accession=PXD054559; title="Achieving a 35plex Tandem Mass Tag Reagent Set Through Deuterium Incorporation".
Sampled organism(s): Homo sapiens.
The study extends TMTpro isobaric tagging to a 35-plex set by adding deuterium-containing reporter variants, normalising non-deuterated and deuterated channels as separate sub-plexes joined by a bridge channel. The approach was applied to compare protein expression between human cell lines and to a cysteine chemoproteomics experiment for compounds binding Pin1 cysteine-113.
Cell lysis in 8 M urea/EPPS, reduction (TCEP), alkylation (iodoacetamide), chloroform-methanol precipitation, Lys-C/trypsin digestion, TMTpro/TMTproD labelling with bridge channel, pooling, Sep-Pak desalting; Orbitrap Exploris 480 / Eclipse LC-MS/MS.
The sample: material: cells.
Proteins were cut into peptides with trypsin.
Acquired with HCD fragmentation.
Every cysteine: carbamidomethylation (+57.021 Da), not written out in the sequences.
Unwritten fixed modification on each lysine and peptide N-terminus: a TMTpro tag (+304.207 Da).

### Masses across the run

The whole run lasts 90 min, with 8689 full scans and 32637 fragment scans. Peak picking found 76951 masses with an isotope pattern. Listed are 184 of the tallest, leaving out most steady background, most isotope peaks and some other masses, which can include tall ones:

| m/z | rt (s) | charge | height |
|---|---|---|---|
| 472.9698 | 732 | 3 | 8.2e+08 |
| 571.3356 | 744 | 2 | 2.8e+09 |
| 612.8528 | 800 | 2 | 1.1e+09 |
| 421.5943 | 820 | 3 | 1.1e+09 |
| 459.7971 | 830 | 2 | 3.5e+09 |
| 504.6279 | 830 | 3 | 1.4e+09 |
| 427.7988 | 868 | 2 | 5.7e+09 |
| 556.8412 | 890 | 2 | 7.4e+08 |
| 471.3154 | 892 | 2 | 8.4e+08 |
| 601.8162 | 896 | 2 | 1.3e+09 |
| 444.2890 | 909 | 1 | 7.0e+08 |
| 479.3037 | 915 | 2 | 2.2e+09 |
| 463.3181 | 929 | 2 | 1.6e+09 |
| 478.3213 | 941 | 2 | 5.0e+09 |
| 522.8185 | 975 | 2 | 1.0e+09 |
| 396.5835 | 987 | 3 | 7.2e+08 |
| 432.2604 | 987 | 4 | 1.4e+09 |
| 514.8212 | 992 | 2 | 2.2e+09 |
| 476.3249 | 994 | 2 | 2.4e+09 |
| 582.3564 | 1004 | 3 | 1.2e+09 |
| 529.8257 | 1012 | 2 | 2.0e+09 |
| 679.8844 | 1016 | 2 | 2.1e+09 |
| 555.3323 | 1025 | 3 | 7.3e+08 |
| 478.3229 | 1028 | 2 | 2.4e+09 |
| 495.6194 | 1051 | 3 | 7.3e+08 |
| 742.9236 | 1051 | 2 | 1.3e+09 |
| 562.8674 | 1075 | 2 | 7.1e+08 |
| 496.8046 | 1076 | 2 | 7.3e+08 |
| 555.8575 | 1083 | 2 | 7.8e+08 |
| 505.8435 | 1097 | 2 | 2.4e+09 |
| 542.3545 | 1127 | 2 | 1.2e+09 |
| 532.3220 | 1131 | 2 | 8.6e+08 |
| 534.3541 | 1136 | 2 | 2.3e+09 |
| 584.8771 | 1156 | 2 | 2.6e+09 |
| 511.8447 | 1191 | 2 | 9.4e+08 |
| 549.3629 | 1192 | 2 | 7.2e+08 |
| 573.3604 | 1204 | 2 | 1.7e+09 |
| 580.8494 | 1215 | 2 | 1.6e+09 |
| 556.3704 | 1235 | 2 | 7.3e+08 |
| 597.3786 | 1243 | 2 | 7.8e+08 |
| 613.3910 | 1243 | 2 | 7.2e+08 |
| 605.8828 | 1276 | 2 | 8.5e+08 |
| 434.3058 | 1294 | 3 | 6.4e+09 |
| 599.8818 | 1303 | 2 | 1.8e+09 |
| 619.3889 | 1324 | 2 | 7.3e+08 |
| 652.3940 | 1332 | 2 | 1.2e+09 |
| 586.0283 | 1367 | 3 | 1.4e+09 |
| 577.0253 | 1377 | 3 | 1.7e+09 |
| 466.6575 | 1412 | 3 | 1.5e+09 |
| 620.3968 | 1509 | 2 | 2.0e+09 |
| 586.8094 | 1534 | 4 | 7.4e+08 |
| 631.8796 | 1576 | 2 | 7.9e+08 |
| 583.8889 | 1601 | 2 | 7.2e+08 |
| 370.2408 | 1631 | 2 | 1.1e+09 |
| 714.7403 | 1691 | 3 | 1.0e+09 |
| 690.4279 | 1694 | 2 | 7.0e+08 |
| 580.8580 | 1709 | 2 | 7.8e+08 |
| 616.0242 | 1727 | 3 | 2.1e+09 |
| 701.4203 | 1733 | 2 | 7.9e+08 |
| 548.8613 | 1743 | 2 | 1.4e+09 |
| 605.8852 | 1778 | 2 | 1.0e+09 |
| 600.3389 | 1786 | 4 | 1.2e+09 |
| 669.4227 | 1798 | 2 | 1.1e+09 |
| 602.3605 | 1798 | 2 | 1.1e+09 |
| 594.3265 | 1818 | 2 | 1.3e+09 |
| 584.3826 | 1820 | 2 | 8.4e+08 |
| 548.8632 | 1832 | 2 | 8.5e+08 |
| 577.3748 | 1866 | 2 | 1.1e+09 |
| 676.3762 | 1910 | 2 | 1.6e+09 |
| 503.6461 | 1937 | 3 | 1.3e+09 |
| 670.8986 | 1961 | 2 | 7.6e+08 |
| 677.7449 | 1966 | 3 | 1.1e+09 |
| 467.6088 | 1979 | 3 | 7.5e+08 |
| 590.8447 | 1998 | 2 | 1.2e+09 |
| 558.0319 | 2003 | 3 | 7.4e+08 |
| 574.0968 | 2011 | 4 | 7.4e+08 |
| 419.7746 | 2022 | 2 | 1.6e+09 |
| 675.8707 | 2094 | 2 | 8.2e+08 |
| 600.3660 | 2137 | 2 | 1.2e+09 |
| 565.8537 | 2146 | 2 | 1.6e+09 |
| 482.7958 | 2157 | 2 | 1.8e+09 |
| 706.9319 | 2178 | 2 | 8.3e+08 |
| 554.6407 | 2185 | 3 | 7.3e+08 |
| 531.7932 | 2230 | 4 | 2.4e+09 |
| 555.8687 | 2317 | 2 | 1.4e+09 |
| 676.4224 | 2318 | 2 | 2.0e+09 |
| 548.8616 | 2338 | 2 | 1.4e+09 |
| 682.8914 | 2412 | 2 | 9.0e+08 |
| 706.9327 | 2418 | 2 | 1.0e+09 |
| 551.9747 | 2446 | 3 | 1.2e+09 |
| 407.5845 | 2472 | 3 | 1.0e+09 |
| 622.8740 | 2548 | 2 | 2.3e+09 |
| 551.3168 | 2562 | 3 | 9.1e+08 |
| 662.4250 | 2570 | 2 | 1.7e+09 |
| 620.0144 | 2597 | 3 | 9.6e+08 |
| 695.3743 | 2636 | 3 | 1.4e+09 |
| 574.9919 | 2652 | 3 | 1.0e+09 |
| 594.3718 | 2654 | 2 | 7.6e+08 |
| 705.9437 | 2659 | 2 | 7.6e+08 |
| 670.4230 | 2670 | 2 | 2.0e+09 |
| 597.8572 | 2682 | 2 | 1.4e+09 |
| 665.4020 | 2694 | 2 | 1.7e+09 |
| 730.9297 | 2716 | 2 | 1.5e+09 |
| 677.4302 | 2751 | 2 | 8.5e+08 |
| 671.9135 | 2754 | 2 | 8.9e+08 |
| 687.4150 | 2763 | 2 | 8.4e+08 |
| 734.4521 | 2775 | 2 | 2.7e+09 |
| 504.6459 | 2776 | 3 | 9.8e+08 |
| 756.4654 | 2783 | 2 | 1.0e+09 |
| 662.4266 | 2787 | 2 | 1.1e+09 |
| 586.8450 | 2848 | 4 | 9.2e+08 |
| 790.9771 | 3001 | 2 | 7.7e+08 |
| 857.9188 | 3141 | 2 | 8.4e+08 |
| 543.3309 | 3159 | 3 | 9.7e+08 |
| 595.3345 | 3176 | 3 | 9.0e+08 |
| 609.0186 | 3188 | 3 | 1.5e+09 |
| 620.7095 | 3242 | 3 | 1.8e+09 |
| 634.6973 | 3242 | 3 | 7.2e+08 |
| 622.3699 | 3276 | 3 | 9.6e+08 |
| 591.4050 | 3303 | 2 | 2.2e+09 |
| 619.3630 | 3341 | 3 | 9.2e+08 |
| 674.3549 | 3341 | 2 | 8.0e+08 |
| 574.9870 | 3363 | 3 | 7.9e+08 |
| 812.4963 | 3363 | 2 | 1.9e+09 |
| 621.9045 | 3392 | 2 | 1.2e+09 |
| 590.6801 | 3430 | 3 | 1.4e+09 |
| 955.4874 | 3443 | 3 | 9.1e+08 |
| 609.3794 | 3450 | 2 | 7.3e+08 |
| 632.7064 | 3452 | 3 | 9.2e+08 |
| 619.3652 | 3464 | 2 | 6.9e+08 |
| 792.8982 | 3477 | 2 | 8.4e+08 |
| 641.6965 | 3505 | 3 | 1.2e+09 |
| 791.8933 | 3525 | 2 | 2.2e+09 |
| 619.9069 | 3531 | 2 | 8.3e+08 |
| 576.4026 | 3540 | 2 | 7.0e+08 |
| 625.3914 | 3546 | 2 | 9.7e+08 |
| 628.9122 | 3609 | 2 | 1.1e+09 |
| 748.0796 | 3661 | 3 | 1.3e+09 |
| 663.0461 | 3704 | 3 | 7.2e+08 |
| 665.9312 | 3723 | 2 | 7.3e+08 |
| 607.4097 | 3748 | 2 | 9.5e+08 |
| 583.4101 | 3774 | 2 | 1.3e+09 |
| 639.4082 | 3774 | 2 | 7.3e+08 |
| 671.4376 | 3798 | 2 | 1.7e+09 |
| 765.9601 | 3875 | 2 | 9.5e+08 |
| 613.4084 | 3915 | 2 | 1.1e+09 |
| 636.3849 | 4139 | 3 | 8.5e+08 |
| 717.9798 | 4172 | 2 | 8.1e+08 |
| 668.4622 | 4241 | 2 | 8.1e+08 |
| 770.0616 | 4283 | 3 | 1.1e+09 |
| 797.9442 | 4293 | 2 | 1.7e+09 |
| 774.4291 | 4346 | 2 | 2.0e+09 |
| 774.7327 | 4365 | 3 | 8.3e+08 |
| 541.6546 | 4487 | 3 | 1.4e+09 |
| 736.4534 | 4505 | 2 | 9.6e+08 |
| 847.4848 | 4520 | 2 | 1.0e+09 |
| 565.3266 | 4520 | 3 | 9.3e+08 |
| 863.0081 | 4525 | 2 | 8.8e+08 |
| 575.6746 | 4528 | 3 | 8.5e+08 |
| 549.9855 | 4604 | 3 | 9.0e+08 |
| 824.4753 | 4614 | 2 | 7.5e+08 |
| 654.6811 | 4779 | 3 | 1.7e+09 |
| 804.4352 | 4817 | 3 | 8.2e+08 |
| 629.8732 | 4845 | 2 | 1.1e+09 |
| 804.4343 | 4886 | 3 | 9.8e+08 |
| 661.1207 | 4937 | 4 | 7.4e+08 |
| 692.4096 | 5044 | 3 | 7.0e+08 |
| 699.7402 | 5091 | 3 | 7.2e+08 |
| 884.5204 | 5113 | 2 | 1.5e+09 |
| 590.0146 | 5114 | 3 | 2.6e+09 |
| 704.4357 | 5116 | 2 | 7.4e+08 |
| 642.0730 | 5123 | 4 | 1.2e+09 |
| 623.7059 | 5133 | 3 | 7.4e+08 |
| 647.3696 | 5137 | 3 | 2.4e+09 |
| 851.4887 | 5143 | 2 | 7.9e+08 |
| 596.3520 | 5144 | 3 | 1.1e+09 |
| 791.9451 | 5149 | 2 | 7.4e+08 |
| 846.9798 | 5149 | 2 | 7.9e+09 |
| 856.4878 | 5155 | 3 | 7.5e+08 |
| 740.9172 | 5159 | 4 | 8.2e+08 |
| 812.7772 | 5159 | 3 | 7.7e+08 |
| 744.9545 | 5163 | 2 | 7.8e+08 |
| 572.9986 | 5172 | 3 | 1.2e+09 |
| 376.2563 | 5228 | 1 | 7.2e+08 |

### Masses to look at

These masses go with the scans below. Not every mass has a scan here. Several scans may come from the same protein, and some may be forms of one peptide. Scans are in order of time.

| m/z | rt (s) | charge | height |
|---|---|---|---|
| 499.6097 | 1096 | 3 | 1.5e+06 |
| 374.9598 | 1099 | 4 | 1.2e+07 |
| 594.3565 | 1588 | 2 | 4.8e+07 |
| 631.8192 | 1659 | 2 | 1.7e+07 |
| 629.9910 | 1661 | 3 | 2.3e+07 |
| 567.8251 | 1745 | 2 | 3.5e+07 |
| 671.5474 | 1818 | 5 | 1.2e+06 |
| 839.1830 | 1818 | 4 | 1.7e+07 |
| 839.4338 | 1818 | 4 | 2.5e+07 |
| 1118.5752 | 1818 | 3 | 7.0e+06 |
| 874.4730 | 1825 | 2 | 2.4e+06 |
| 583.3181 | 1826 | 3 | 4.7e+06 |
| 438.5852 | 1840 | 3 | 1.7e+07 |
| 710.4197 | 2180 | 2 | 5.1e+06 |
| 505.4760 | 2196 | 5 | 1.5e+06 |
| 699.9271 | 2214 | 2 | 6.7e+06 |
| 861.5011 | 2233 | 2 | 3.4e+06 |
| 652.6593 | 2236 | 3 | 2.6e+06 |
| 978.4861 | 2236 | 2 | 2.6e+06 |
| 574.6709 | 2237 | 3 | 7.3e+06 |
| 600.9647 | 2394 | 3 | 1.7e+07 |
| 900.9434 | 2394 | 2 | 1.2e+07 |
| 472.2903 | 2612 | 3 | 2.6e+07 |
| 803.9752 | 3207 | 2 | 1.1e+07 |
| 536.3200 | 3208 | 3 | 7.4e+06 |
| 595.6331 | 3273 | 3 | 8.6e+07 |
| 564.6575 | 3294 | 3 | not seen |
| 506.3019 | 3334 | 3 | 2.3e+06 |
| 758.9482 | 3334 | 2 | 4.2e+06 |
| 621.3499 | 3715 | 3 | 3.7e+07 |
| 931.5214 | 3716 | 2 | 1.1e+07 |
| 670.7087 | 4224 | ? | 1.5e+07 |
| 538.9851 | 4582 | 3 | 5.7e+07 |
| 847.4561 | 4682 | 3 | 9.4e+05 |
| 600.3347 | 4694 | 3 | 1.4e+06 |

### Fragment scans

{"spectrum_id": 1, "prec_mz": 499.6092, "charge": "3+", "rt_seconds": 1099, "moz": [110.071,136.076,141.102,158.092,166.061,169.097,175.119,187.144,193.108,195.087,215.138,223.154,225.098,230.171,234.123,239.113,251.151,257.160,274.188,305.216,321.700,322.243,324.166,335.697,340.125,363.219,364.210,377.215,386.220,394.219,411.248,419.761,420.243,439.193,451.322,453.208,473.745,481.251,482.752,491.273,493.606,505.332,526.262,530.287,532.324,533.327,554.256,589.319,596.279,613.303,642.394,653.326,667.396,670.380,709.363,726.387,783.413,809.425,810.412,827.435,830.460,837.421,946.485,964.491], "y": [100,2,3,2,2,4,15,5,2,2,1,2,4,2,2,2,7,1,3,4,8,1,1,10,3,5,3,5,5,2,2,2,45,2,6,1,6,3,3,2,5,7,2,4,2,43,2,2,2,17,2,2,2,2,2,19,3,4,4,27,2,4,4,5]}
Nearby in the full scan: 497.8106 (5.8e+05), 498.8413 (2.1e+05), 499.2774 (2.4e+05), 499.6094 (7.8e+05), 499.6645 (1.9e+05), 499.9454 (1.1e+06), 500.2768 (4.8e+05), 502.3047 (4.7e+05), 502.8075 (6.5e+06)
Interpreted peaks: 110.071 imm. H; 420.243 b1; 533.327 b2; 827.435 y7; 726.387 y6; 613.303 y5; 175.119 y1; 335.697 b3++; 251.151 int LH; 505.332 a2; 473.745 y8-H2O++; 377.215 b4-H2O++; 386.220 b4++; 493.606 prec-H2O+++; 964.491 y8; 187.144 int TL-CO; 809.425 y7-H2O; 225.098 int SH; 530.287 y9-H2O++; 810.412 y7-NH3; 946.485 y8-H2O; 305.216 cleaved tag; 274.188 y2; 481.251 y4-NH3; 340.125 int DSH; 482.752 y8++; 491.273 b6-H2O++; 158.092 y1-NH3; 411.248 y3; 223.154 int LH-CO; 596.279 y5-NH3; 239.113 int HT; 709.363 y6-NH3; 670.380 b3; 439.193 int DSHV; 394.219 y3-NH3; 642.394 a3; 257.160 y2-NH3; 324.166 int SHV; 215.138 int TL; 453.208 int LDSH
Possible peptides:
1) DLHTLDSHVR | 0.99
Source protein: E3 ubiquitin-protein ligase UBR4 (UBR4, Q5T4S7)

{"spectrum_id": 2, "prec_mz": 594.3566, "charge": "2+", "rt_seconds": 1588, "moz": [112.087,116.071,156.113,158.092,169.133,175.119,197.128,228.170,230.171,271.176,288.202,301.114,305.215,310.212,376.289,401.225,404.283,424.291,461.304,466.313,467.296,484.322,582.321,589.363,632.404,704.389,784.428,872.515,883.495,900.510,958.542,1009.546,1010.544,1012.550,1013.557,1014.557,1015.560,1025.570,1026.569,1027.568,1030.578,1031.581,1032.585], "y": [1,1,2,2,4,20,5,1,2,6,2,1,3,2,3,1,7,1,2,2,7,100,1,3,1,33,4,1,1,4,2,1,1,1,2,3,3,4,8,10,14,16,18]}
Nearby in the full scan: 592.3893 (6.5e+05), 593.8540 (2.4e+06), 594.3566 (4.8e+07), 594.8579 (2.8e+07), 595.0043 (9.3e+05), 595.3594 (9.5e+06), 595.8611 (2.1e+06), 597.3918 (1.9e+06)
Interpreted peaks: 484.322 y4; 704.389 b4; 175.119 y1; 404.283 b1; 467.296 y4-NH3; 271.176 y2-NH3; 197.128 int PV; 169.133 int PV-CO; 900.510 b6; 784.428 y7; 376.289 a1; 305.215 cleaved tag; 589.363 b3; 310.212 int PVL; 158.092 y1-NH3; 288.202 y2; 466.313 y4-H2O; 461.304 b2; 582.321 y5-NH3; 872.515 a6; 301.114 int GQD; 112.087 imm. R-NH3
Possible peptides:
1) VGQDPVLR | 0.99
Source protein: Single-stranded DNA-binding protein, mitochondrial (SSBP1, Q04837)

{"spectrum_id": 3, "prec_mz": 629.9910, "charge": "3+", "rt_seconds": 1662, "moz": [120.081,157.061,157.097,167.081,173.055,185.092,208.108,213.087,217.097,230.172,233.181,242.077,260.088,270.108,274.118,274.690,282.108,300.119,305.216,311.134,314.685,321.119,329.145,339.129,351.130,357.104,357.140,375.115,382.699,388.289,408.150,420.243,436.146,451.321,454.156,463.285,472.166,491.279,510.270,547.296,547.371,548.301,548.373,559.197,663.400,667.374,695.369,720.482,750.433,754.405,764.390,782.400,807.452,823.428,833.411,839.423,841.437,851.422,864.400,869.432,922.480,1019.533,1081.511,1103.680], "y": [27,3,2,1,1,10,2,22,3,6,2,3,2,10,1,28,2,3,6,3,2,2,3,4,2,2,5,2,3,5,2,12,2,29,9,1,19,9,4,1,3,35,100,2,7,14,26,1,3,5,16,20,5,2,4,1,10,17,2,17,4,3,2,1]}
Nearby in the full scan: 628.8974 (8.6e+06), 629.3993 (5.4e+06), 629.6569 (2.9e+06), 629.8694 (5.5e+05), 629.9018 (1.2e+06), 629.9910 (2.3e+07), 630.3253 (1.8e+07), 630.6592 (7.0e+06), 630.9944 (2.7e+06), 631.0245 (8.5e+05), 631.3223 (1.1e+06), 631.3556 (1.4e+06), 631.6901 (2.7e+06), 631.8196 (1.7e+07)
Interpreted peaks: 548.373 y2; 548.301 b3; 451.321 y1; 274.690 y2++; 120.081 imm. F; 695.369 b4; 213.087 int PD; 782.400 b5; 472.166 int PDGSD; 851.422 b6-H2O; 869.432 b6; 764.390 b5-H2O; 667.374 a4; 420.243 b1; 270.108 int PDG; 185.092 int SP; 841.437 a6; 491.279 b2; 663.400 y3; 305.216 cleaved tag; 807.452 y5; 357.140 int SPDG; 754.405 a5; 510.270 y7++; 922.480 y6; 300.119 int SPD; 750.433 y4; 1019.533 y7; 242.077 int DGS-H2O; 375.115 int DGSD; 157.097 int SP-CO; 260.088 int DGS; 1081.511 b8; 282.108 int SPD-H2O; 173.055 int DG; 167.081 int SP-H2O; 463.285 a2
Possible peptides:
1) DAGFSSPDGSDPK | 0.99
Source protein: WD repeat-containing protein 48 (WDR48, Q8TAF3)

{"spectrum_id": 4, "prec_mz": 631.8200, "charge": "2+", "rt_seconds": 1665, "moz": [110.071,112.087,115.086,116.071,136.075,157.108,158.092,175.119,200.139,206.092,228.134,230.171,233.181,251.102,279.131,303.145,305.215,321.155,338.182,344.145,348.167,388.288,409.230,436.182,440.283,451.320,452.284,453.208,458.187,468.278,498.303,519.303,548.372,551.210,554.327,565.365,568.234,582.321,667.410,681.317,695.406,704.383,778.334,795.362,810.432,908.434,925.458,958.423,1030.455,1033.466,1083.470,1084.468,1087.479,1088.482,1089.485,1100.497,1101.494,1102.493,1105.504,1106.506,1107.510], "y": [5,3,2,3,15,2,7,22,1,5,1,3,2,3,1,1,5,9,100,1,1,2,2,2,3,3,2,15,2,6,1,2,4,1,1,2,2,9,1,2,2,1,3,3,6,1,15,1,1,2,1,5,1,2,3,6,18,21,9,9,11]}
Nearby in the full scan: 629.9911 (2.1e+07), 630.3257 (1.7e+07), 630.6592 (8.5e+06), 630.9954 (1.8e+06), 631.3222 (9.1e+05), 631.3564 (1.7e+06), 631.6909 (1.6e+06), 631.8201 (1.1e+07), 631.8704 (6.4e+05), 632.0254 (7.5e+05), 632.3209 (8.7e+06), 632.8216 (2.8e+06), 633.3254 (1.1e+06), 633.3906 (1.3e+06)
Interpreted peaks: 338.182 y2; 175.119 y1; 925.458 b5; 453.208 y3; 136.075 imm. Y; 582.321 b2; 321.155 y2-NH3; 158.092 y1-NH3; 810.432 b4; 468.278 b1; 305.215 cleaved tag; 440.283 a1; 778.334 y6-NH3; 795.362 y6; 112.087 imm. R-NH3; 695.406 b3; 436.182 y3-NH3; 681.317 y5; 157.108 y1-H2O; 458.187 int NLDD; 568.234 y4; 667.410 a3; 908.434 b5-NH3; 200.139 int NL-CO; 228.134 int NL; 551.210 y4-NH3; 344.145 int LDD; 554.327 a2
Possible peptides:
1) YNLDDYR | 0.99
Source protein: E3 ubiquitin-protein ligase UBR4 (UBR4, Q5T4S7)

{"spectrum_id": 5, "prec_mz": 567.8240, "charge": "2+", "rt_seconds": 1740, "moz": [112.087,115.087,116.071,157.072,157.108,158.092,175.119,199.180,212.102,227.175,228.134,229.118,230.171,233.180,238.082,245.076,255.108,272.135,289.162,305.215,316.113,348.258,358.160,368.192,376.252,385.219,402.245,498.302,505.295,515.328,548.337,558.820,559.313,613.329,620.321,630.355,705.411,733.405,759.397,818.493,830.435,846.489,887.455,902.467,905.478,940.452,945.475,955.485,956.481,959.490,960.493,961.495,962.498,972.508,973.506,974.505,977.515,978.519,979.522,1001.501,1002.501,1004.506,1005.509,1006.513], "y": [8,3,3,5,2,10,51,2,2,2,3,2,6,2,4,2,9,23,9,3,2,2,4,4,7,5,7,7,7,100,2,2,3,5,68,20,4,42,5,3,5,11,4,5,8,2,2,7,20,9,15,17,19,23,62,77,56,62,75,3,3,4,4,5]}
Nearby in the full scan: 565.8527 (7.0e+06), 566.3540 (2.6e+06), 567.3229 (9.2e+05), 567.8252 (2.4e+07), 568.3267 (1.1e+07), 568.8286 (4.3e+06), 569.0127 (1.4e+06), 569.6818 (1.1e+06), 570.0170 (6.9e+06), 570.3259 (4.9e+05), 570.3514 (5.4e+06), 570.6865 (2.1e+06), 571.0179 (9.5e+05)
Interpreted peaks: 515.328 y4; 620.321 b3; 175.119 y1; 733.405 b4; 272.135 y2-NH3; 630.355 y5; 846.489 b5; 158.092 y1-NH3; 289.162 y2; 112.087 imm. R-NH3; 402.245 y3; 505.295 b2; 498.302 y4-NH3; 376.252 b1; 385.219 y3-NH3; 759.397 y6; 613.329 y5-NH3; 705.411 a4; 358.160 int EDL; 818.493 a5; 559.313 prec-NH3++; 228.134 int LN; 305.215 cleaved tag; 348.258 a1; 199.180 int LL-CO; 245.076 int ED; 227.175 int LL; 229.118 int DL; 157.108 y1-H2O; 558.820 prec-H2O++
Possible peptides:
1) AEDLLNR | 0.99
Source protein: Golgin subfamily A member 5 (GOLGA5, Q8TBA6)

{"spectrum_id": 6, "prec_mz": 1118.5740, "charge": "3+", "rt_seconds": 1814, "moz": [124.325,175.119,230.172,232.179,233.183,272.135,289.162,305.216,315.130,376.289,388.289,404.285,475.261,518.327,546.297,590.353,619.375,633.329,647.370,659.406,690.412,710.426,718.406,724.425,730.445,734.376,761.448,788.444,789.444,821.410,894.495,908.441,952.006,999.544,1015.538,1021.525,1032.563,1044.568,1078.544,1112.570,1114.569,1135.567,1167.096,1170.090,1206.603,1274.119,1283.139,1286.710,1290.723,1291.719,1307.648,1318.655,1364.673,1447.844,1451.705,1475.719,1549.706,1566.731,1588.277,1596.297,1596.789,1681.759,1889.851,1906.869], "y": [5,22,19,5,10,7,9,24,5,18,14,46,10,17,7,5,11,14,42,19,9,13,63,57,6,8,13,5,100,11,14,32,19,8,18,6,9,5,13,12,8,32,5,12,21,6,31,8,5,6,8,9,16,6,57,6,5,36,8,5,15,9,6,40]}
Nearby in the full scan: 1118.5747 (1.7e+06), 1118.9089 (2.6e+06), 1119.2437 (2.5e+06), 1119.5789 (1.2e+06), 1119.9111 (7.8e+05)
Interpreted peaks: 789.444 b5; 718.406 b4; 1451.705 y16; 724.425 b8++; 404.285 b1; 647.370 b3; 1906.869 y20; 1566.731 y17; 908.441 y9; 1135.567 y12; 1283.139 y23++; 305.216 cleaved tag; 175.119 y1; 1206.603 y13; 659.406 int PEK; 952.006 b12++; 1015.538 b7; 376.289 a1; 518.327 b2; 1364.673 y15; 894.495 b11++; 633.329 y6; 761.448 a5; 1078.544 y11; 1112.570 prec-H2O+++; 1170.090 y21++; 619.375 a3; 821.410 y8; 475.261 y4; 1681.759 y18; 1318.655 y24++; 289.162 y2; 690.412 a4; 734.376 y7; 999.544 int PEKPQD; 1307.648 y14; 546.297 y5; 272.135 y2-NH3; 1475.719 y27++; 1021.525 y10; 1274.119 y23-H2O++; 1889.851 y20-NH3; 1447.844 b8; 730.445 int APEK; 1549.706 y17-NH3; 315.130 int NEA; 1167.096 b18++
Possible peptides:
1) VNEAAPEKPQDDSGTAGGISSTSASVNR | 0.99
Source protein: E3 ubiquitin-protein ligase UBR4 (UBR4, Q5T4S7)

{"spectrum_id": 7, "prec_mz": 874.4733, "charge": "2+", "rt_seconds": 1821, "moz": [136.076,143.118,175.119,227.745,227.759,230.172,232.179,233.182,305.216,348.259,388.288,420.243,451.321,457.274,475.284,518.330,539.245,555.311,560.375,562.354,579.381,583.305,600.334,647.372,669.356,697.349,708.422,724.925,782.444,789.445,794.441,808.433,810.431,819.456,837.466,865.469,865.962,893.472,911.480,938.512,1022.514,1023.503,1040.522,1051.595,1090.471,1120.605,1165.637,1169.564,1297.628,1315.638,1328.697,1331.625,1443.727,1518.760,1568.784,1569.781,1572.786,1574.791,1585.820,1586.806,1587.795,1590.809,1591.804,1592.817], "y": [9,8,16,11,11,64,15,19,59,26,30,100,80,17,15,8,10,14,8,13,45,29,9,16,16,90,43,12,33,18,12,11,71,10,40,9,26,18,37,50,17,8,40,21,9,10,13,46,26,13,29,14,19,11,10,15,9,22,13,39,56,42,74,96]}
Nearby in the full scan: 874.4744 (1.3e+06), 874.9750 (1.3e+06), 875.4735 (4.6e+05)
Interpreted peaks: 420.243 b1; 697.349 b3; 451.321 y1; 810.431 b4; 305.216 cleaved tag; 938.512 y5; 1169.564 b7; 579.381 y2; 708.422 y3; 837.466 y4; 1040.522 b6; 911.480 b5; 1328.697 y8; 583.305 b2; 865.962 prec-NH3++; 1297.628 b8; 1051.595 y6; 893.472 b5-H2O; 1022.514 b6-H2O; 669.356 a3; 555.311 a2; 1165.637 y7; 562.354 y2-NH3; 819.456 y4-H2O; 136.076 imm. Y; 865.469 prec-H2O++; 1023.503 b6-NH3
Possible peptides:
1) DYNLTEEQK | 0.99
Source protein: Protein archease (ZBTB8OS, Q8IWT0)

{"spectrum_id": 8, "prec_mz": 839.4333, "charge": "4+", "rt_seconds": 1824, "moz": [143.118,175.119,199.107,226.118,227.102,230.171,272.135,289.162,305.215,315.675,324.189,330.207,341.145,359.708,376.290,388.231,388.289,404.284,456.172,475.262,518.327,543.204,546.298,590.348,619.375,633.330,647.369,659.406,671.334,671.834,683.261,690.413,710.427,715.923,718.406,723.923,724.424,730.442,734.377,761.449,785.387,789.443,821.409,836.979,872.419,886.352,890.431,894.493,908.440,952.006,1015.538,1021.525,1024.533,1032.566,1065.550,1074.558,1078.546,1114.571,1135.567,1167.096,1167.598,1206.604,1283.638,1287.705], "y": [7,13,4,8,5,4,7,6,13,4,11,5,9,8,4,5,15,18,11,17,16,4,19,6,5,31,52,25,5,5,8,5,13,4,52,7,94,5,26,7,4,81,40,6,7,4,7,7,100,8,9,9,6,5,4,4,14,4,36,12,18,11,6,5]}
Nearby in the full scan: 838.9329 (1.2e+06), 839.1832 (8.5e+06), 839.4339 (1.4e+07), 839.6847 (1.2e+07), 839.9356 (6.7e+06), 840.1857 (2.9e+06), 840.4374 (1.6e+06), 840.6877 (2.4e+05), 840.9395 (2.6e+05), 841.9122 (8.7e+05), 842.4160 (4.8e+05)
Interpreted peaks: 908.440 y9; 724.424 b8++; 789.443 b5; 647.369 b3; 718.406 b4; 821.409 y8; 1135.567 y12; 633.330 y6; 734.377 y7; 659.406 int PEK; 546.298 y5; 404.284 b1; 1167.598 b18++ isotope; 475.262 y4; 518.327 b2; 1078.546 y11; 175.119 y1; 305.215 cleaved tag; 1167.096 b18++; 456.172 int PQDD; 1206.604 y13; 1015.538 b7; 1021.525 y10; 341.145 int PQD; 226.118 int PQ; 952.006 b12++; 894.493 b11++; 890.431 y9-H2O; 761.449 a5; 272.135 y2-NH3; 836.979 b10++; 289.162 y2; 690.413 a4; 227.102 int PE; 388.231 y3; 619.375 a3; 730.442 int APEK; 1065.550 b15-H2O++; 1074.558 b15++; 376.290 a1; 199.107 int PE-CO; 543.204 int PQDDS
Possible peptides:
1) VNEAAPEKPQDDSGTAGGISSTSASVNR selected as M+1 | 0.99
Source protein: E3 ubiquitin-protein ligase UBR4 (UBR4, Q5T4S7)

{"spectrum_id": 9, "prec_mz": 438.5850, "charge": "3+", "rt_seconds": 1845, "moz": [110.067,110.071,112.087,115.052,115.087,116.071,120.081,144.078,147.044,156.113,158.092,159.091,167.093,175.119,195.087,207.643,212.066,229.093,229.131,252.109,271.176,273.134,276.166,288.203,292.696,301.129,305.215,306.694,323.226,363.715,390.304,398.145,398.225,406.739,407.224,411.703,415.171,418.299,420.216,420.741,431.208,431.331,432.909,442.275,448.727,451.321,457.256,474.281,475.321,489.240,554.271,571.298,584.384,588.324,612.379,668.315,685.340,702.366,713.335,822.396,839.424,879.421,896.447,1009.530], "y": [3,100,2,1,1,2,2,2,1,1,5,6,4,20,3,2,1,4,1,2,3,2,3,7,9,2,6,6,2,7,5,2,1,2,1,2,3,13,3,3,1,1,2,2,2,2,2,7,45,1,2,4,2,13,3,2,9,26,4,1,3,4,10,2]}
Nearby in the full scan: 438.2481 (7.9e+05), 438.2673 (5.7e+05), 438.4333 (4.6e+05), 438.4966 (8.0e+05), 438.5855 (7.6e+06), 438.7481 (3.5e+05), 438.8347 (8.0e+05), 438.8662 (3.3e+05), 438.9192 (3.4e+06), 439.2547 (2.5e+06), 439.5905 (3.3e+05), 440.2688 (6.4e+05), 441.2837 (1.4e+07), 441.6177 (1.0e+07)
Interpreted peaks: 110.071 imm. H; 475.321 b2; 702.366 y5; 175.119 y1; 418.299 b1; 588.324 y4; 896.447 y7; 685.340 y5-NH3; 288.203 y2; 474.281 y3; 363.715 b4++; 159.091 imm. W; 305.215 cleaved tag; 306.694 b3++; 390.304 a1; 158.092 y1-NH3; 571.298 y4-NH3; 879.421 y7-NH3; 229.093 int NN; 167.093 int GH-CO; 271.176 y2-NH3; 612.379 b3; 839.424 y6; 420.216 y6++; 195.087 int GH; 415.171 int NNW; 411.703 y6-NH3++; 112.087 imm. R-NH3; 273.134 int NW-CO; 457.256 y3-NH3; 252.109 int HN; 584.384 a3; 448.727 y7++; 432.909 prec-NH3+++; 301.129 int NW; 229.131 y3-NH3++; 822.396 y6-NH3
Possible peptides:
1) LGHNNWLR | 0.99
Source protein: E3 ubiquitin-protein ligase UBR4 (UBR4, Q5T4S7)

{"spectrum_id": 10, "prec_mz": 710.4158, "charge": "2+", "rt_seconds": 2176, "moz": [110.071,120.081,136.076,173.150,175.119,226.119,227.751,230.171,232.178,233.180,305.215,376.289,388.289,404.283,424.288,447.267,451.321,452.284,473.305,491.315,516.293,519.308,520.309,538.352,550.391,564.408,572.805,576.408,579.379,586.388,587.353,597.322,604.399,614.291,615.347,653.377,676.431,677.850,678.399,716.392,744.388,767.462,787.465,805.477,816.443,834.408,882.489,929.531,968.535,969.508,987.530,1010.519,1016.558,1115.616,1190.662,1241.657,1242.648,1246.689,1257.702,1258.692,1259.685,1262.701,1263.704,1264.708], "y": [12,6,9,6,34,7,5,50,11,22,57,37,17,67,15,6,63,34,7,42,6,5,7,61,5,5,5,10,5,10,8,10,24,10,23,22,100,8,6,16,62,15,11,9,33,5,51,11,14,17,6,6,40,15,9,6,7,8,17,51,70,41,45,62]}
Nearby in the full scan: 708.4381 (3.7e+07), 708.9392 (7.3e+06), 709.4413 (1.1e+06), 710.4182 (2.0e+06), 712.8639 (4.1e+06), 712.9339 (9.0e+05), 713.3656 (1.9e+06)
Interpreted peaks: 404.283 b1; 451.321 y1; 538.352 y2; 305.215 cleaved tag; 882.489 b5; 491.315 b2; 1016.558 y6; 376.289 a1; 816.443 y4; 604.399 b3; 653.377 y3; 767.462 b4; 929.531 y5; 586.388 b3-H2O; 576.408 a3; 136.076 imm. Y; 473.305 b2-H2O
Possible peptides:
1) VSIYDSK | 0.90
Source protein: Double-stranded RNA-specific adenosine deaminase (ADAR, P55265)

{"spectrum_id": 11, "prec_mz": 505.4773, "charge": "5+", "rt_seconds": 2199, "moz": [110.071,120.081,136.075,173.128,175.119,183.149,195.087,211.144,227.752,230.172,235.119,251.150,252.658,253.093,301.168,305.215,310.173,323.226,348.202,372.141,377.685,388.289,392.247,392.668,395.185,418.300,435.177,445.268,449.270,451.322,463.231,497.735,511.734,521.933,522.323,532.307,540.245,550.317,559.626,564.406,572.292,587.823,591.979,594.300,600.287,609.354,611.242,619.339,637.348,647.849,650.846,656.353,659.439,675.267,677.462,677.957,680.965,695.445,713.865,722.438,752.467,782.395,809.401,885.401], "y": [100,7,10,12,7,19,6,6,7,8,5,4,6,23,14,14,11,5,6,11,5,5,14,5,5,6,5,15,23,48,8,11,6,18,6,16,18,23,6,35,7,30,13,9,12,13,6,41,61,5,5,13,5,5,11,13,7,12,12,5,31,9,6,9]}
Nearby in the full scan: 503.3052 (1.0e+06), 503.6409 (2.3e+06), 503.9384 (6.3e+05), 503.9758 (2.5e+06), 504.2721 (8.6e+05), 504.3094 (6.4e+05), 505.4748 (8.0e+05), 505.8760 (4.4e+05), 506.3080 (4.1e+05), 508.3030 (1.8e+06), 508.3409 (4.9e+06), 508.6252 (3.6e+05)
Interpreted peaks: 110.071 imm. H; 637.348 b4; 451.322 y1; 619.339 b4-H2O; 564.406 y2; 752.467 y4; 587.823 y8++; 550.317 b3; 253.093 int HD; 449.270 b2; 183.149 int IP-CO; 521.933 y11+++; 532.307 b3-H2O; 445.268 y5++; 305.215 cleaved tag; 392.247 b1; 591.979 y13+++; 656.353 y9++; 609.354 a4; 600.287 int PLHDH; 713.865 y10++; 695.445 y3; 782.395 y11++; 463.231 int PLHD; 195.087 int HG; 522.323 a3; 211.144 int IP; 559.626 y12+++; 348.202 int PLH; 611.242 int PGMHGM; 235.119 int HP; 251.150 int LH
Possible peptides:
1) SGTSIPLHDHPGMHGMLK | 0.99
Source protein: 2-aminoethanethiol dioxygenase (ADO, Q96SZ5)

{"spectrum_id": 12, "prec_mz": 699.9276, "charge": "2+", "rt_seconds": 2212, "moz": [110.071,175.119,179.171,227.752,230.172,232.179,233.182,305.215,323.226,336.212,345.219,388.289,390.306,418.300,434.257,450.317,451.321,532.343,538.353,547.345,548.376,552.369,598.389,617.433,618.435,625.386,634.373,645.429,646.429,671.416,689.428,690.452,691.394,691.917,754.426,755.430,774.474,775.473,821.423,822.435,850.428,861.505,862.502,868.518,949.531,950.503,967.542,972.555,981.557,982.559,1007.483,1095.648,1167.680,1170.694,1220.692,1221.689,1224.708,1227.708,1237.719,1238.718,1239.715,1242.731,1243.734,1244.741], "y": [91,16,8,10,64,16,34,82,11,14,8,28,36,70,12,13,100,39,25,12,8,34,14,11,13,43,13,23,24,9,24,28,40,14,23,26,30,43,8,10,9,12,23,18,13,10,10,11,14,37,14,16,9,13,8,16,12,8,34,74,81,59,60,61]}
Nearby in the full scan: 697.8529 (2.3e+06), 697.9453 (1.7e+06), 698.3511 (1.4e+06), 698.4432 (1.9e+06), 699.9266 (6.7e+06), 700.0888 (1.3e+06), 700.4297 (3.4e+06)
Interpreted peaks: 451.321 y1; 305.215 cleaved tag; 418.300 b1; 625.386 y3; 532.343 b2; 390.306 a1; 774.474 b4; 538.353 y2; 754.426 y4; 645.429 b3; 981.557 y6; 861.505 b5; 434.257 y5++; 617.433 a3
Possible peptides:
1) LNLESSK | 0.99
Source protein: Golgin subfamily A member 5 (GOLGA5, Q8TBA6)

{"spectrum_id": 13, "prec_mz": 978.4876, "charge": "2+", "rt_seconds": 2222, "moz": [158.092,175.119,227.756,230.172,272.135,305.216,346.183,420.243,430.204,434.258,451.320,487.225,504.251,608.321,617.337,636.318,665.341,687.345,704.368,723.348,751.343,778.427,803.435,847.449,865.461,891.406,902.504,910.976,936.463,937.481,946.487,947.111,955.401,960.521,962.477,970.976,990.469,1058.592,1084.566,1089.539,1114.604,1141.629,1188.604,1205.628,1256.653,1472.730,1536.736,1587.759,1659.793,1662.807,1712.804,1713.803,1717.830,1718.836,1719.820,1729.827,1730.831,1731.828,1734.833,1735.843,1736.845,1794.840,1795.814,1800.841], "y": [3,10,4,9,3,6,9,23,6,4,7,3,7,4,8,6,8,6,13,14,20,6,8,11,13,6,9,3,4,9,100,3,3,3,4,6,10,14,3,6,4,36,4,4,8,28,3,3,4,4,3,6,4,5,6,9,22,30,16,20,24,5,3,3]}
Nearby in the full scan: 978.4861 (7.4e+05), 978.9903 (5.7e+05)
Interpreted peaks: 946.487 prec-CH4SO++; 1141.629 y12-CH4SO; 1472.730 y15-CH4SO; 420.243 b1; 751.343 b4; 1058.592 y11; 723.348 a4; 704.368 y7; 990.469 b7-CH4SO; 175.119 y1; 902.504 y9; 346.183 y3; 617.337 y6; 1256.653 y13-CH4SO; 803.435 y8; 504.251 y5; 430.204 y4-NH3; 1089.539 b8-CH4SO; 891.406 b6-CH4SO; 305.216 cleaved tag; 687.345 y7-NH3; 636.318 b3; 1188.604 y12-NH3; 608.321 a3; 1205.628 y12; 272.135 y2-NH3; 487.225 y5-NH3; 158.092 y1-NH3; 955.401 b6; 1536.736 y15
Possible peptides:
1) DSEDM[Oxidation]GVVVSLGTGNR | 0.99
Source protein: Double-stranded RNA-specific adenosine deaminase (ADAR, P55265)

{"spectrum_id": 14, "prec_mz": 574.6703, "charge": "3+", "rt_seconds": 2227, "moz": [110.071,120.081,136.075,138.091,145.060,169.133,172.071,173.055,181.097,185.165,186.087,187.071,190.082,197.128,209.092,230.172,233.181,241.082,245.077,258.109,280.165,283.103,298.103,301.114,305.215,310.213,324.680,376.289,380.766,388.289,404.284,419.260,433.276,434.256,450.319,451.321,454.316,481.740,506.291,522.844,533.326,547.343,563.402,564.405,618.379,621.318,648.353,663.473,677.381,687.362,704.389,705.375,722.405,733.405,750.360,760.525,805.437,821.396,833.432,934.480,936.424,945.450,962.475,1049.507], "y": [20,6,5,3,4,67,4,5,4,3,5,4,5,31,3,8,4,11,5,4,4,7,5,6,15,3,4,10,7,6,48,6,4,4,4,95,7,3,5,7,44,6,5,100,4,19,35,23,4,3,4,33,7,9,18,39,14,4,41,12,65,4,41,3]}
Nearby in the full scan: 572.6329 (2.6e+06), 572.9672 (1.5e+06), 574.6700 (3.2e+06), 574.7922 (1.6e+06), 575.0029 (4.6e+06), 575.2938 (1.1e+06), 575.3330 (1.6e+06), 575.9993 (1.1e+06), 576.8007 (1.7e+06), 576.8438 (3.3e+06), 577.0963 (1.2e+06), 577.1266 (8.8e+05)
Interpreted peaks: 564.405 y2; 451.321 y1; 169.133 int PV-CO; 404.284 b1; 533.326 b2; 962.475 b6; 833.432 b5; 760.525 y4; 648.353 b3; 705.375 b4; 197.128 int PV; 663.473 y3; 305.215 cleaved tag; 805.437 a5; 934.480 a6; 376.289 a1; 380.766 y4++; 301.114 int N[Deamidated]GQ; 245.077 int EN[Deamidated]; 173.055 int N[Deamidated]G; 186.087 int GQ; 945.450 b6-NH3; 145.060 int N[Deamidated]G-CO; 258.109 int QE; 677.381 a4; 687.362 b4-H2O; 310.213 int PVI
Possible peptides:
1) VEN[Deamidated]GQEPVIK | 0.99
Source protein: Double-stranded RNA-specific adenosine deaminase (ADAR, P55265)

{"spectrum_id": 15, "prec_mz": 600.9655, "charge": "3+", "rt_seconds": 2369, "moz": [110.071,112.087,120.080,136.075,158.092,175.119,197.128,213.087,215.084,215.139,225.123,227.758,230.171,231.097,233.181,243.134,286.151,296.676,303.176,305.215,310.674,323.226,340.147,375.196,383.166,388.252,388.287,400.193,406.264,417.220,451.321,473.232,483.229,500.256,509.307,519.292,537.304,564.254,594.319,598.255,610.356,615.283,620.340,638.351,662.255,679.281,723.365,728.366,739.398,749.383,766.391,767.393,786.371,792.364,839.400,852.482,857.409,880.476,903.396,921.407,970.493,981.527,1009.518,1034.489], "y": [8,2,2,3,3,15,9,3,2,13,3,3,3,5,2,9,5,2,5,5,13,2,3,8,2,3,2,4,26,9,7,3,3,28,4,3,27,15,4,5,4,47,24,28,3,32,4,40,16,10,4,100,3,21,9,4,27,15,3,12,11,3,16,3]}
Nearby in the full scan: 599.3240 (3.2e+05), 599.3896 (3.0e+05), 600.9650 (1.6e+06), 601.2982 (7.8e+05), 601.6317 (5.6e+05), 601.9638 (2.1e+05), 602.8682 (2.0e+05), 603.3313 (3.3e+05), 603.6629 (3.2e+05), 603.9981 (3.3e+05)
Interpreted peaks: 767.393 b4; 615.283 y5-CH4SO; 728.366 y6-CH4SO; 679.281 y5; 638.351 b3; 500.256 y4-CH4SO; 537.304 b2; 857.409 y7-CH4SO; 406.264 b1; 620.340 b3-H2O; 792.364 y6; 739.398 a4; 1009.518 b6; 880.476 b5; 175.119 y1; 564.254 y4; 215.139 int EL-CO; 921.407 y7; 970.493 y8-CH4SO; 749.383 b4-H2O; 417.220 y3; 243.134 int EL; 305.215 cleaved tag; 286.151 y2-NH3; 231.097 int TE; 303.176 y2; 400.193 y3-NH3; 610.356 a3; 852.482 a5; 509.307 a2; 158.092 y1-NH3; 225.123 int EL-H2O; 213.087 int TE-H2O; 340.147 y5++; 981.527 a6; 903.396 y7-H2O; 519.292 b2-H2O; 662.255 y5-NH3; 1034.489 y8; 112.087 imm. R-NH3
Possible peptides:
1) TMTELEIDM[Oxidation]NQR | 0.99
Source protein: Ubiquitin carboxyl-terminal hydrolase 5 (USP5, P45974)

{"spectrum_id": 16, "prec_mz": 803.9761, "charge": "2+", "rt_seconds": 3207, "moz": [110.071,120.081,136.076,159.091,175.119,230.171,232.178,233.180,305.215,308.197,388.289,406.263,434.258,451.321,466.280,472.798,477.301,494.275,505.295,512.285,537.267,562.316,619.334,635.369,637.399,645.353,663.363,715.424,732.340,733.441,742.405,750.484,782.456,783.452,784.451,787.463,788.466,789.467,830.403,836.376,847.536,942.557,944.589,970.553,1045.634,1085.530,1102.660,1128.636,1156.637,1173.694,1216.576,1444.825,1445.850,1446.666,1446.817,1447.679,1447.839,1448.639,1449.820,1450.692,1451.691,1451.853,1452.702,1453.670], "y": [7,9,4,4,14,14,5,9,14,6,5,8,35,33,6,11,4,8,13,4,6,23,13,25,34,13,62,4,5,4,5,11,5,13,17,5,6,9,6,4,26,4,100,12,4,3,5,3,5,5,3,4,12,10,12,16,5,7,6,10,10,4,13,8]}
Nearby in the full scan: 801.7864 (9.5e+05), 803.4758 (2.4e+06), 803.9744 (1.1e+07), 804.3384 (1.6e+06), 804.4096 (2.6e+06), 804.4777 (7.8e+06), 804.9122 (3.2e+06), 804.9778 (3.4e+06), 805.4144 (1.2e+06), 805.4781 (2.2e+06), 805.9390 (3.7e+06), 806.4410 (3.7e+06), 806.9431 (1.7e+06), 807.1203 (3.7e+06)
Interpreted peaks: 944.589 y5; 663.363 b4; 434.258 b1; 637.399 y2; 451.321 y1; 847.536 y4; 635.369 a4; 562.316 b3; 305.215 cleaved tag; 505.295 b2; 645.353 b4-H2O; 970.553 b7; 472.798 y5++; 750.484 y3; 494.275 int PPLW; 406.263 a1; 308.197 int PPL; 1156.637 b8; 1173.694 y8; 742.405 b5-H2O; 1102.660 y7; 942.557 a7; 1045.634 y6; 159.091 imm. W; 477.301 a2; 1128.636 a8
Possible peptides:
1) EAGTPPLWK | 0.99
Source protein: Double-stranded RNA-specific adenosine deaminase (ADAR, P55265)

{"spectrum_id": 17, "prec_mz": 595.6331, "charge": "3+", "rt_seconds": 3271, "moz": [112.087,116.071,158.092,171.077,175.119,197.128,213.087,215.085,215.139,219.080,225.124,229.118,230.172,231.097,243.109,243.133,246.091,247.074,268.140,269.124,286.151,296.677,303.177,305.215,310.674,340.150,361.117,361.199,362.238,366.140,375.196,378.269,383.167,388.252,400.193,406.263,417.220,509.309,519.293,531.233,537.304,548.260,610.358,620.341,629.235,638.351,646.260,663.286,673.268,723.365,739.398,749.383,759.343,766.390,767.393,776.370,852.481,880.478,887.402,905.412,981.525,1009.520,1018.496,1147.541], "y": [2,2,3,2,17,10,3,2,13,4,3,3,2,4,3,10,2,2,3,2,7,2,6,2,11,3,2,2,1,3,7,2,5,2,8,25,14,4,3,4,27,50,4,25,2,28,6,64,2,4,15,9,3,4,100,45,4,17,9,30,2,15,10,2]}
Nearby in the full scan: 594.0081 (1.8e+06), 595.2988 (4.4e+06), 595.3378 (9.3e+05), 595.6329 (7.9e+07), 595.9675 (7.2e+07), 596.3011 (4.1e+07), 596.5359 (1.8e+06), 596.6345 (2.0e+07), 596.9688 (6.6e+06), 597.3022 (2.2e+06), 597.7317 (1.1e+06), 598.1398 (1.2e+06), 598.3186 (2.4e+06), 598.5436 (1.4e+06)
Compared with scan 15, the neutral mass is about 16.00 Da lighter. Recurring here: that scan's b2, b3, b4, b5, b6, y1, y2 and y3. Shifted by that mass: scan 15's y4 to 548.260, y5 to 663.286, y6 to 776.370, y7 to 905.412, y8 to 1018.496.
Interpreted peaks: 767.393 b4; 663.286 y5; 548.260 y4; 776.370 y6; 905.412 y7; 638.351 b3; 537.304 b2; 406.263 b1; 620.341 b3-H2O; 880.478 b5; 175.119 y1; 1009.520 b6; 739.398 a4; 417.220 y3; 215.139 int EL-CO; 243.133 int EL; 1018.496 y8; 887.402 y7-H2O; 749.383 b4-H2O; 400.193 y3-NH3; 286.151 y2-NH3; 303.177 y2; 646.260 y5-NH3; 852.481 a5; 531.233 y4-NH3; 219.080 int DM-CO; 610.358 a3; 509.309 a2; 231.097 int TE; 213.087 int TE-H2O; 519.293 b2-H2O; 158.092 y1-NH3; 225.124 int EL-H2O; 243.109 int NQ; 229.118 int ID; 759.343 y6-NH3; 247.074 int DM; 305.215 cleaved tag; 361.117 int DMN; 981.525 a6; 378.269 a1; 112.087 imm. R-NH3; 1147.541 y9; 246.091 int MN
Possible peptides:
1) TMTELEIDMNQR | 0.99
Source protein: Ubiquitin carboxyl-terminal hydrolase 5 (USP5, P45974)

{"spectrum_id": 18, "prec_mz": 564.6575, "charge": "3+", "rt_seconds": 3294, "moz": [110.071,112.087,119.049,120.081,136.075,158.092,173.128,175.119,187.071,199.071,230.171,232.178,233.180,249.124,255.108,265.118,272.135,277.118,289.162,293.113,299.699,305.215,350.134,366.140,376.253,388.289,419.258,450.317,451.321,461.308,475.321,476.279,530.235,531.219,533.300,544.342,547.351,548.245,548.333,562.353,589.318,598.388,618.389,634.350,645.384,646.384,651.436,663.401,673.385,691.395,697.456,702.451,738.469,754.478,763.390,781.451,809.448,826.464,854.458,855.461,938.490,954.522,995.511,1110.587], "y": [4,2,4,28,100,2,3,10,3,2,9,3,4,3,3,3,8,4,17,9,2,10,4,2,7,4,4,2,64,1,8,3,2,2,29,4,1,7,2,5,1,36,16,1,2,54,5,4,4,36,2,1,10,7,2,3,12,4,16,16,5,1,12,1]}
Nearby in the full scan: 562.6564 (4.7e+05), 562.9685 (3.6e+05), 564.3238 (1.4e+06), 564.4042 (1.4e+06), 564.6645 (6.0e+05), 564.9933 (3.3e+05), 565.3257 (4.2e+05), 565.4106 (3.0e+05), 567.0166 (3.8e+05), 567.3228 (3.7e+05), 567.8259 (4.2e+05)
Interpreted peaks: 136.075 imm. Y; 451.321 y1; 646.384 b4; 598.388 y2; 533.300 b3; 120.081 imm. F; 618.389 a4; 995.511 b7; 809.448 b5; 305.215 cleaved tag; 293.113 int YE; 754.478 y4; 938.490 b6; 350.134 int YEG; 419.258 b1; 265.118 int YE-CO; 476.279 b2; 781.451 a5; 187.071 int EG; 697.456 y3; 299.699 y2++
Possible peptides:
1) NGGIYEGVFK | 0.99
Source protein: Ataxin-2 (ATXN2, Q99700)

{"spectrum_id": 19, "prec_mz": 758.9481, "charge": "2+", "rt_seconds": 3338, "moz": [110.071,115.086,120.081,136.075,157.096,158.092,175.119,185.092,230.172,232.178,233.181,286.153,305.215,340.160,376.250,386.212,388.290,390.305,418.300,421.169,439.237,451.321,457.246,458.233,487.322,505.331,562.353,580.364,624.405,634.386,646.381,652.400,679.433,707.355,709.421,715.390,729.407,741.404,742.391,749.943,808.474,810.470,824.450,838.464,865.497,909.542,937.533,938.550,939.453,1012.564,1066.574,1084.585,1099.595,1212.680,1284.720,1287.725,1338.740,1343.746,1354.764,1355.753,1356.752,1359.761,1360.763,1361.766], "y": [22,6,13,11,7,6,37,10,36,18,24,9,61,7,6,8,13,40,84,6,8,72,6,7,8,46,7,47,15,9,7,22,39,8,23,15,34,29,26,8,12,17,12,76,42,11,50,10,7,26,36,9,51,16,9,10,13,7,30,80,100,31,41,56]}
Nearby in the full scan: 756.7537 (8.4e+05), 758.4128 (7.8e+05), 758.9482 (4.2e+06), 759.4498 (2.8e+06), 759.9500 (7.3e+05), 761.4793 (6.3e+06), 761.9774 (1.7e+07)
Interpreted peaks: 418.300 b1; 838.464 b5; 451.321 y1; 305.215 cleaved tag; 1099.595 y7; 937.533 b6; 580.364 y2; 505.331 b2; 865.497 y5; 390.305 a1; 679.433 y3; 1066.574 b7; 1012.564 y6; 709.421 b4; 652.400 b3; 810.470 a5; 624.405 a3; 120.081 imm. F; 808.474 y4; 909.542 a6; 634.386 b3-H2O; 487.322 b2-H2O; 749.943 prec-H2O++; 562.353 y2-H2O; 421.169 int SFGE
Possible peptides:
1) LSFGEVEK | 0.99
Source protein: E3 ubiquitin-protein ligase UBR4 (UBR4, Q5T4S7)

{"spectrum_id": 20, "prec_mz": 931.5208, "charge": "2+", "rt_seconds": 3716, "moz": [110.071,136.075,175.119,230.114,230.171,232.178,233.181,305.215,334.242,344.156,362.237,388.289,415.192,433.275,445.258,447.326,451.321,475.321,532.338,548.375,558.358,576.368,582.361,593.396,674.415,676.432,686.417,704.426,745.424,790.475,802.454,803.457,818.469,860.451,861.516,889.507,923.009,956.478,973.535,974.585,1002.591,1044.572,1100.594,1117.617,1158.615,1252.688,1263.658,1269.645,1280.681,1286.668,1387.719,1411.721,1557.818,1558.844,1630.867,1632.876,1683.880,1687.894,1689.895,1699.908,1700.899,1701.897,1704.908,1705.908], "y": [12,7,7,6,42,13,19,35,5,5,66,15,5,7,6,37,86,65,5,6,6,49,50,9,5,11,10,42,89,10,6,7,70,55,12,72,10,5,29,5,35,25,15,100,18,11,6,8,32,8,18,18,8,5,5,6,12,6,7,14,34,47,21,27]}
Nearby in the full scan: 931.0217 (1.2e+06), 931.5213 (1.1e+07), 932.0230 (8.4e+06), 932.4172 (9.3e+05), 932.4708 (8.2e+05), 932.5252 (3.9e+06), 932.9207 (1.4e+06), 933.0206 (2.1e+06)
Interpreted peaks: 1117.617 b8; 745.424 y3; 451.321 y1; 889.507 b6; 818.469 b5; 362.237 b1; 475.321 b2; 860.451 y4; 582.361 y2; 576.368 b3; 704.426 b4; 447.326 a2; 305.215 cleaved tag; 1002.591 b7; 1280.681 b9; 973.535 y5; 1044.572 y6; 1387.719 y9; 1411.721 b10; 1158.615 y7; 1100.594 b8-NH3; 861.516 a6; 1252.688 a9; 676.432 a4; 923.009 prec-NH3++; 686.417 b4-H2O; 790.475 a5; 1269.645 y8-NH3; 1286.668 y8; 136.075 imm. Y; 558.358 b3-H2O; 548.375 a3; 1263.658 b9-NH3; 230.114 int TQ; 334.242 a1; 415.192 int TQNA; 344.156 int TQN
Possible peptides:
1) GITQNALDYMK | 0.99
Source protein: E3 ubiquitin-protein ligase UBR4 (UBR4, Q5T4S7)

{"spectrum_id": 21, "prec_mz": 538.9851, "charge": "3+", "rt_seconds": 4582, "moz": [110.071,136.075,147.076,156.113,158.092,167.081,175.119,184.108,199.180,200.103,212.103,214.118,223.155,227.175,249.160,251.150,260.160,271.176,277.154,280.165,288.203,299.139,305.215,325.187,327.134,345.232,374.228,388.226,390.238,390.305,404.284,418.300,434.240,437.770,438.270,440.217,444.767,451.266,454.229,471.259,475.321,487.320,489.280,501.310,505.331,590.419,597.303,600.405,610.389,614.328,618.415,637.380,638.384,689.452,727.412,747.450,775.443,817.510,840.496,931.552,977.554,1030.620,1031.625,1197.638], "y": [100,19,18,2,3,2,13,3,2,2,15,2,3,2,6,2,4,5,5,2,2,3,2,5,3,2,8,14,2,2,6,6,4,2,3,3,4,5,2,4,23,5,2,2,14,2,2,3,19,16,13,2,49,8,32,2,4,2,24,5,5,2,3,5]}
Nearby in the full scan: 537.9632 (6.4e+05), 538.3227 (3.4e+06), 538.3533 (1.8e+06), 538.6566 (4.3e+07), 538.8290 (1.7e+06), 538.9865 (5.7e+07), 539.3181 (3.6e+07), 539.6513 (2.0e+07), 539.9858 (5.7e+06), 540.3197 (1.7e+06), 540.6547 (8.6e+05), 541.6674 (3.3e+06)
Interpreted peaks: 110.071 imm. H; 638.384 b3; 727.412 y5; 840.496 y6; 475.321 b2; 610.389 a3; 136.075 imm. Y; 614.328 y4; 388.226 b4++; 175.119 y1; 418.300 b1; 249.160 int LY-CO; 277.154 int LY; 271.176 y2-NH3; 1197.638 y9; 977.554 y7; 451.266 y3; 444.767 b5++; 434.240 y3-NH3; 775.443 b4; 158.092 y1-NH3; 223.155 int HL-CO; 327.134 int YY; 299.139 int YY-CO; 440.217 int LYY; 390.305 a1; 251.150 int HL; 305.215 cleaved tag; 227.175 int LL; 390.238 int LLY; 288.203 y2; 199.180 int LL-CO; 597.303 y4-NH3; 747.450 a4; 489.280 y7++; 501.310 b6++
Possible peptides:
1) IGYHLLYYLR | 0.99
Source protein: Integrator complex subunit 3 (INTS3, Q68E01)

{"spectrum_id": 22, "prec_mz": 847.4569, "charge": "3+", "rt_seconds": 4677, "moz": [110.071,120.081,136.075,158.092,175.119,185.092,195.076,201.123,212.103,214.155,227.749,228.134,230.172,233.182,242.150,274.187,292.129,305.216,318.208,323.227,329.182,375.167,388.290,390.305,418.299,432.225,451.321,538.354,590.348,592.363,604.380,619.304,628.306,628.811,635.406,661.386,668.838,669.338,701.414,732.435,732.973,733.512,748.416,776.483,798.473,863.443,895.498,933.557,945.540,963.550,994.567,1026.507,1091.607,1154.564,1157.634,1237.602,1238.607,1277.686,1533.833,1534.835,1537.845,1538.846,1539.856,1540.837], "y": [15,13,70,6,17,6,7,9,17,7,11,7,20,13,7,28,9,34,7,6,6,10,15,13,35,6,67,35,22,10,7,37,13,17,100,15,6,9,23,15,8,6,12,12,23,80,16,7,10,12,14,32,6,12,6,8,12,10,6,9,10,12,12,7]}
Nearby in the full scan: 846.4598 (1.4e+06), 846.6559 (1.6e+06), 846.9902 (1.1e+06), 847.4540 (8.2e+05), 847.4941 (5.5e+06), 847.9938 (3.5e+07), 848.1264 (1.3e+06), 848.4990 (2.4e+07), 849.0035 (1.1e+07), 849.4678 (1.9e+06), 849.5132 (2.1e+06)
Interpreted peaks: 635.406 y3; 863.443 b6; 136.075 imm. Y; 451.321 y1; 538.354 y2; 305.216 cleaved tag; 1026.507 b7; 798.473 y4; 590.348 b3; 661.386 b4; 120.081 imm. F; 748.416 b5; 1154.564 b8; 945.540 y5; 201.123 int TV; 292.129 int YQ; 1237.602 b9-H2O; 318.208 y3++; 214.155 int QI-CO; 242.150 int QI; 228.134 int VQ; 329.182 int QTV; 185.092 int PS
Possible peptides:
1) GIDASDYQTVQIFYPSK | 0.98
Source protein: Prolyl endopeptidase (PREP, P48147)

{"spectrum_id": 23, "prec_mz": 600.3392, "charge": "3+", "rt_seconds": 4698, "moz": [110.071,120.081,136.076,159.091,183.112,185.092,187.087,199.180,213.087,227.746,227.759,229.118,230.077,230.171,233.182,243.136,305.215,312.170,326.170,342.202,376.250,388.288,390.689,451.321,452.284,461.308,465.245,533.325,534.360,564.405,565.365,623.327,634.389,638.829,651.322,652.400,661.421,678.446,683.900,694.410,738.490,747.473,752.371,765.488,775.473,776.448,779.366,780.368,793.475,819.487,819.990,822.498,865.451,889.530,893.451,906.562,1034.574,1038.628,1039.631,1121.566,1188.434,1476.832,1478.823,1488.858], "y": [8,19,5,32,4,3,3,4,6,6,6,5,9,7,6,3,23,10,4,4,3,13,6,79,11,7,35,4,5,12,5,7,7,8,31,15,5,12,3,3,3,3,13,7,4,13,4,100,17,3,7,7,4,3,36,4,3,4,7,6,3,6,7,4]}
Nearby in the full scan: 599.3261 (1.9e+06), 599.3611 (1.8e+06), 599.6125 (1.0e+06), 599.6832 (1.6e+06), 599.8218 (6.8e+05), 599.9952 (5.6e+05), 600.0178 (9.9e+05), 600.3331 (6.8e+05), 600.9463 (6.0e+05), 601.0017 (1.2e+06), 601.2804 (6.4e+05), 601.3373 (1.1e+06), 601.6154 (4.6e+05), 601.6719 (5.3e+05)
Interpreted peaks: 780.368 b3; 451.321 y1; 893.451 b4; 465.245 b1; 159.091 imm. W; 651.322 b2; 305.215 cleaved tag; 793.475 y4; 776.448 y4-NH3; 752.371 a3; 564.405 y2; 678.446 y3; 230.077 int DN; 623.327 a2; 1121.566 b6; 661.421 y3-NH3; 229.118 int ID; 865.451 a4; 342.202 int IID; 906.562 y5; 889.530 y5-NH3; 243.136 int EI
Possible peptides:
1) CWEIIDNIK | 0.99
Source protein: FSD1-like protein (FSD1L, Q9BXM9)

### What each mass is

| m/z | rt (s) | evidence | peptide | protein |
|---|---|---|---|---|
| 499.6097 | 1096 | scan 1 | DLHTLDSHVR | UBR4 |
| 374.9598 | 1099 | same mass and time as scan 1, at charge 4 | DLHTLDSHVR | UBR4 |
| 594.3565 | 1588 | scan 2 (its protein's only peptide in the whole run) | VGQDPVLR | SSBP1 (rests on one peptide) |
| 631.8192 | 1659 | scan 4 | YNLDDYR | UBR4 |
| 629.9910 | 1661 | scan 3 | DAGFSSPDGSDPK | WDR48 |
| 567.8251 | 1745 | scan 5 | AEDLLNR | GOLGA5 |
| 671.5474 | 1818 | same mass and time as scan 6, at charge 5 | VNEAAPEKPQDDSGTAGGISSTSASVNR | UBR4 |
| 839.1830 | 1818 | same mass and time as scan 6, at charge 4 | VNEAAPEKPQDDSGTAGGISSTSASVNR | UBR4 |
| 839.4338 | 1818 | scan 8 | VNEAAPEKPQDDSGTAGGISSTSASVNR selected as M+1 | UBR4 |
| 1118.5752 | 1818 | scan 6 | VNEAAPEKPQDDSGTAGGISSTSASVNR | UBR4 |
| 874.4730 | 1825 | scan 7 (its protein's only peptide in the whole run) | DYNLTEEQK | ZBTB8OS (rests on one peptide) |
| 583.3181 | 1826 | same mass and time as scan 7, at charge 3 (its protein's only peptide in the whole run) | DYNLTEEQK | ZBTB8OS (rests on one peptide) |
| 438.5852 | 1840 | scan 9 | LGHNNWLR | UBR4 |
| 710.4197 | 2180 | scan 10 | VSIYDSK | ADAR |
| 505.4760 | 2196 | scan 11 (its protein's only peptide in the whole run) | SGTSIPLHDHPGMHGMLK | ADO (rests on one peptide) |
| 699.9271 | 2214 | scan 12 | LNLESSK | GOLGA5 |
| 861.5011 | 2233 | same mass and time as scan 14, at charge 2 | VEN[Deamidated]GQEPVIK | ADAR |
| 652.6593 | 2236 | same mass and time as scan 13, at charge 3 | DSEDM[Oxidation]GVVVSLGTGNR | ADAR |
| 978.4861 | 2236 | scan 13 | DSEDM[Oxidation]GVVVSLGTGNR | ADAR |
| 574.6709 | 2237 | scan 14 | VEN[Deamidated]GQEPVIK | ADAR |
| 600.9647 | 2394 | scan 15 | TMTELEIDM[Oxidation]NQR | USP5 |
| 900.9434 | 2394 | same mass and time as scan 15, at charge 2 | TMTELEIDM[Oxidation]NQR | USP5 |
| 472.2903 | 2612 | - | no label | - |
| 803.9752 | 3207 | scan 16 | EAGTPPLWK | ADAR |
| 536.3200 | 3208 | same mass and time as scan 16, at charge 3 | EAGTPPLWK | ADAR |
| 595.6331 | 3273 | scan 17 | TMTELEIDMNQR | USP5 |
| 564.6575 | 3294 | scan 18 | NGGIYEGVFK | ATXN2 |
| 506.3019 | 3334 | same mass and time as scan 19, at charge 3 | LSFGEVEK | UBR4 |
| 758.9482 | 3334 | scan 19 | LSFGEVEK | UBR4 |
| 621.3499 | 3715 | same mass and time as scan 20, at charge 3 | GITQNALDYMK | UBR4 |
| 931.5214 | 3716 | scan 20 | GITQNALDYMK | UBR4 |
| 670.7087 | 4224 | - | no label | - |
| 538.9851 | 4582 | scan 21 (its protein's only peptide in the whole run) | IGYHLLYYLR | INTS3 (rests on one peptide) |
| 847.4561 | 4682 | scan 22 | GIDASDYQTVQIFYPSK | PREP |
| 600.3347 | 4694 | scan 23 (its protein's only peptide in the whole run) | CWEIIDNIK | FSD1L (rests on one peptide) |

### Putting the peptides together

- Scans 1, 4, 6, 8, 9, 19 and 20: 6 peptides of E3 ubiquitin-protein ligase UBR4 (UBR4, Q5T4S7). These scans cover residues 3229-3238, 3767-3794, 4123-4130, 4320-4326, 4623-4630 and 4686-4696 of its 5183 residues.
- Scans 5 and 12: 2 peptides of Golgin subfamily A member 5 (GOLGA5, Q8TBA6). These scans cover residues 11-17 and 419-425 of its 731 residues.
- Scans 10, 13, 14 and 16: 4 peptides of Double-stranded RNA-specific adenosine deaminase (ADAR, P55265). These scans cover residues 188-196, 409-418, 877-892 and 1109-1115 of its 1226 residues.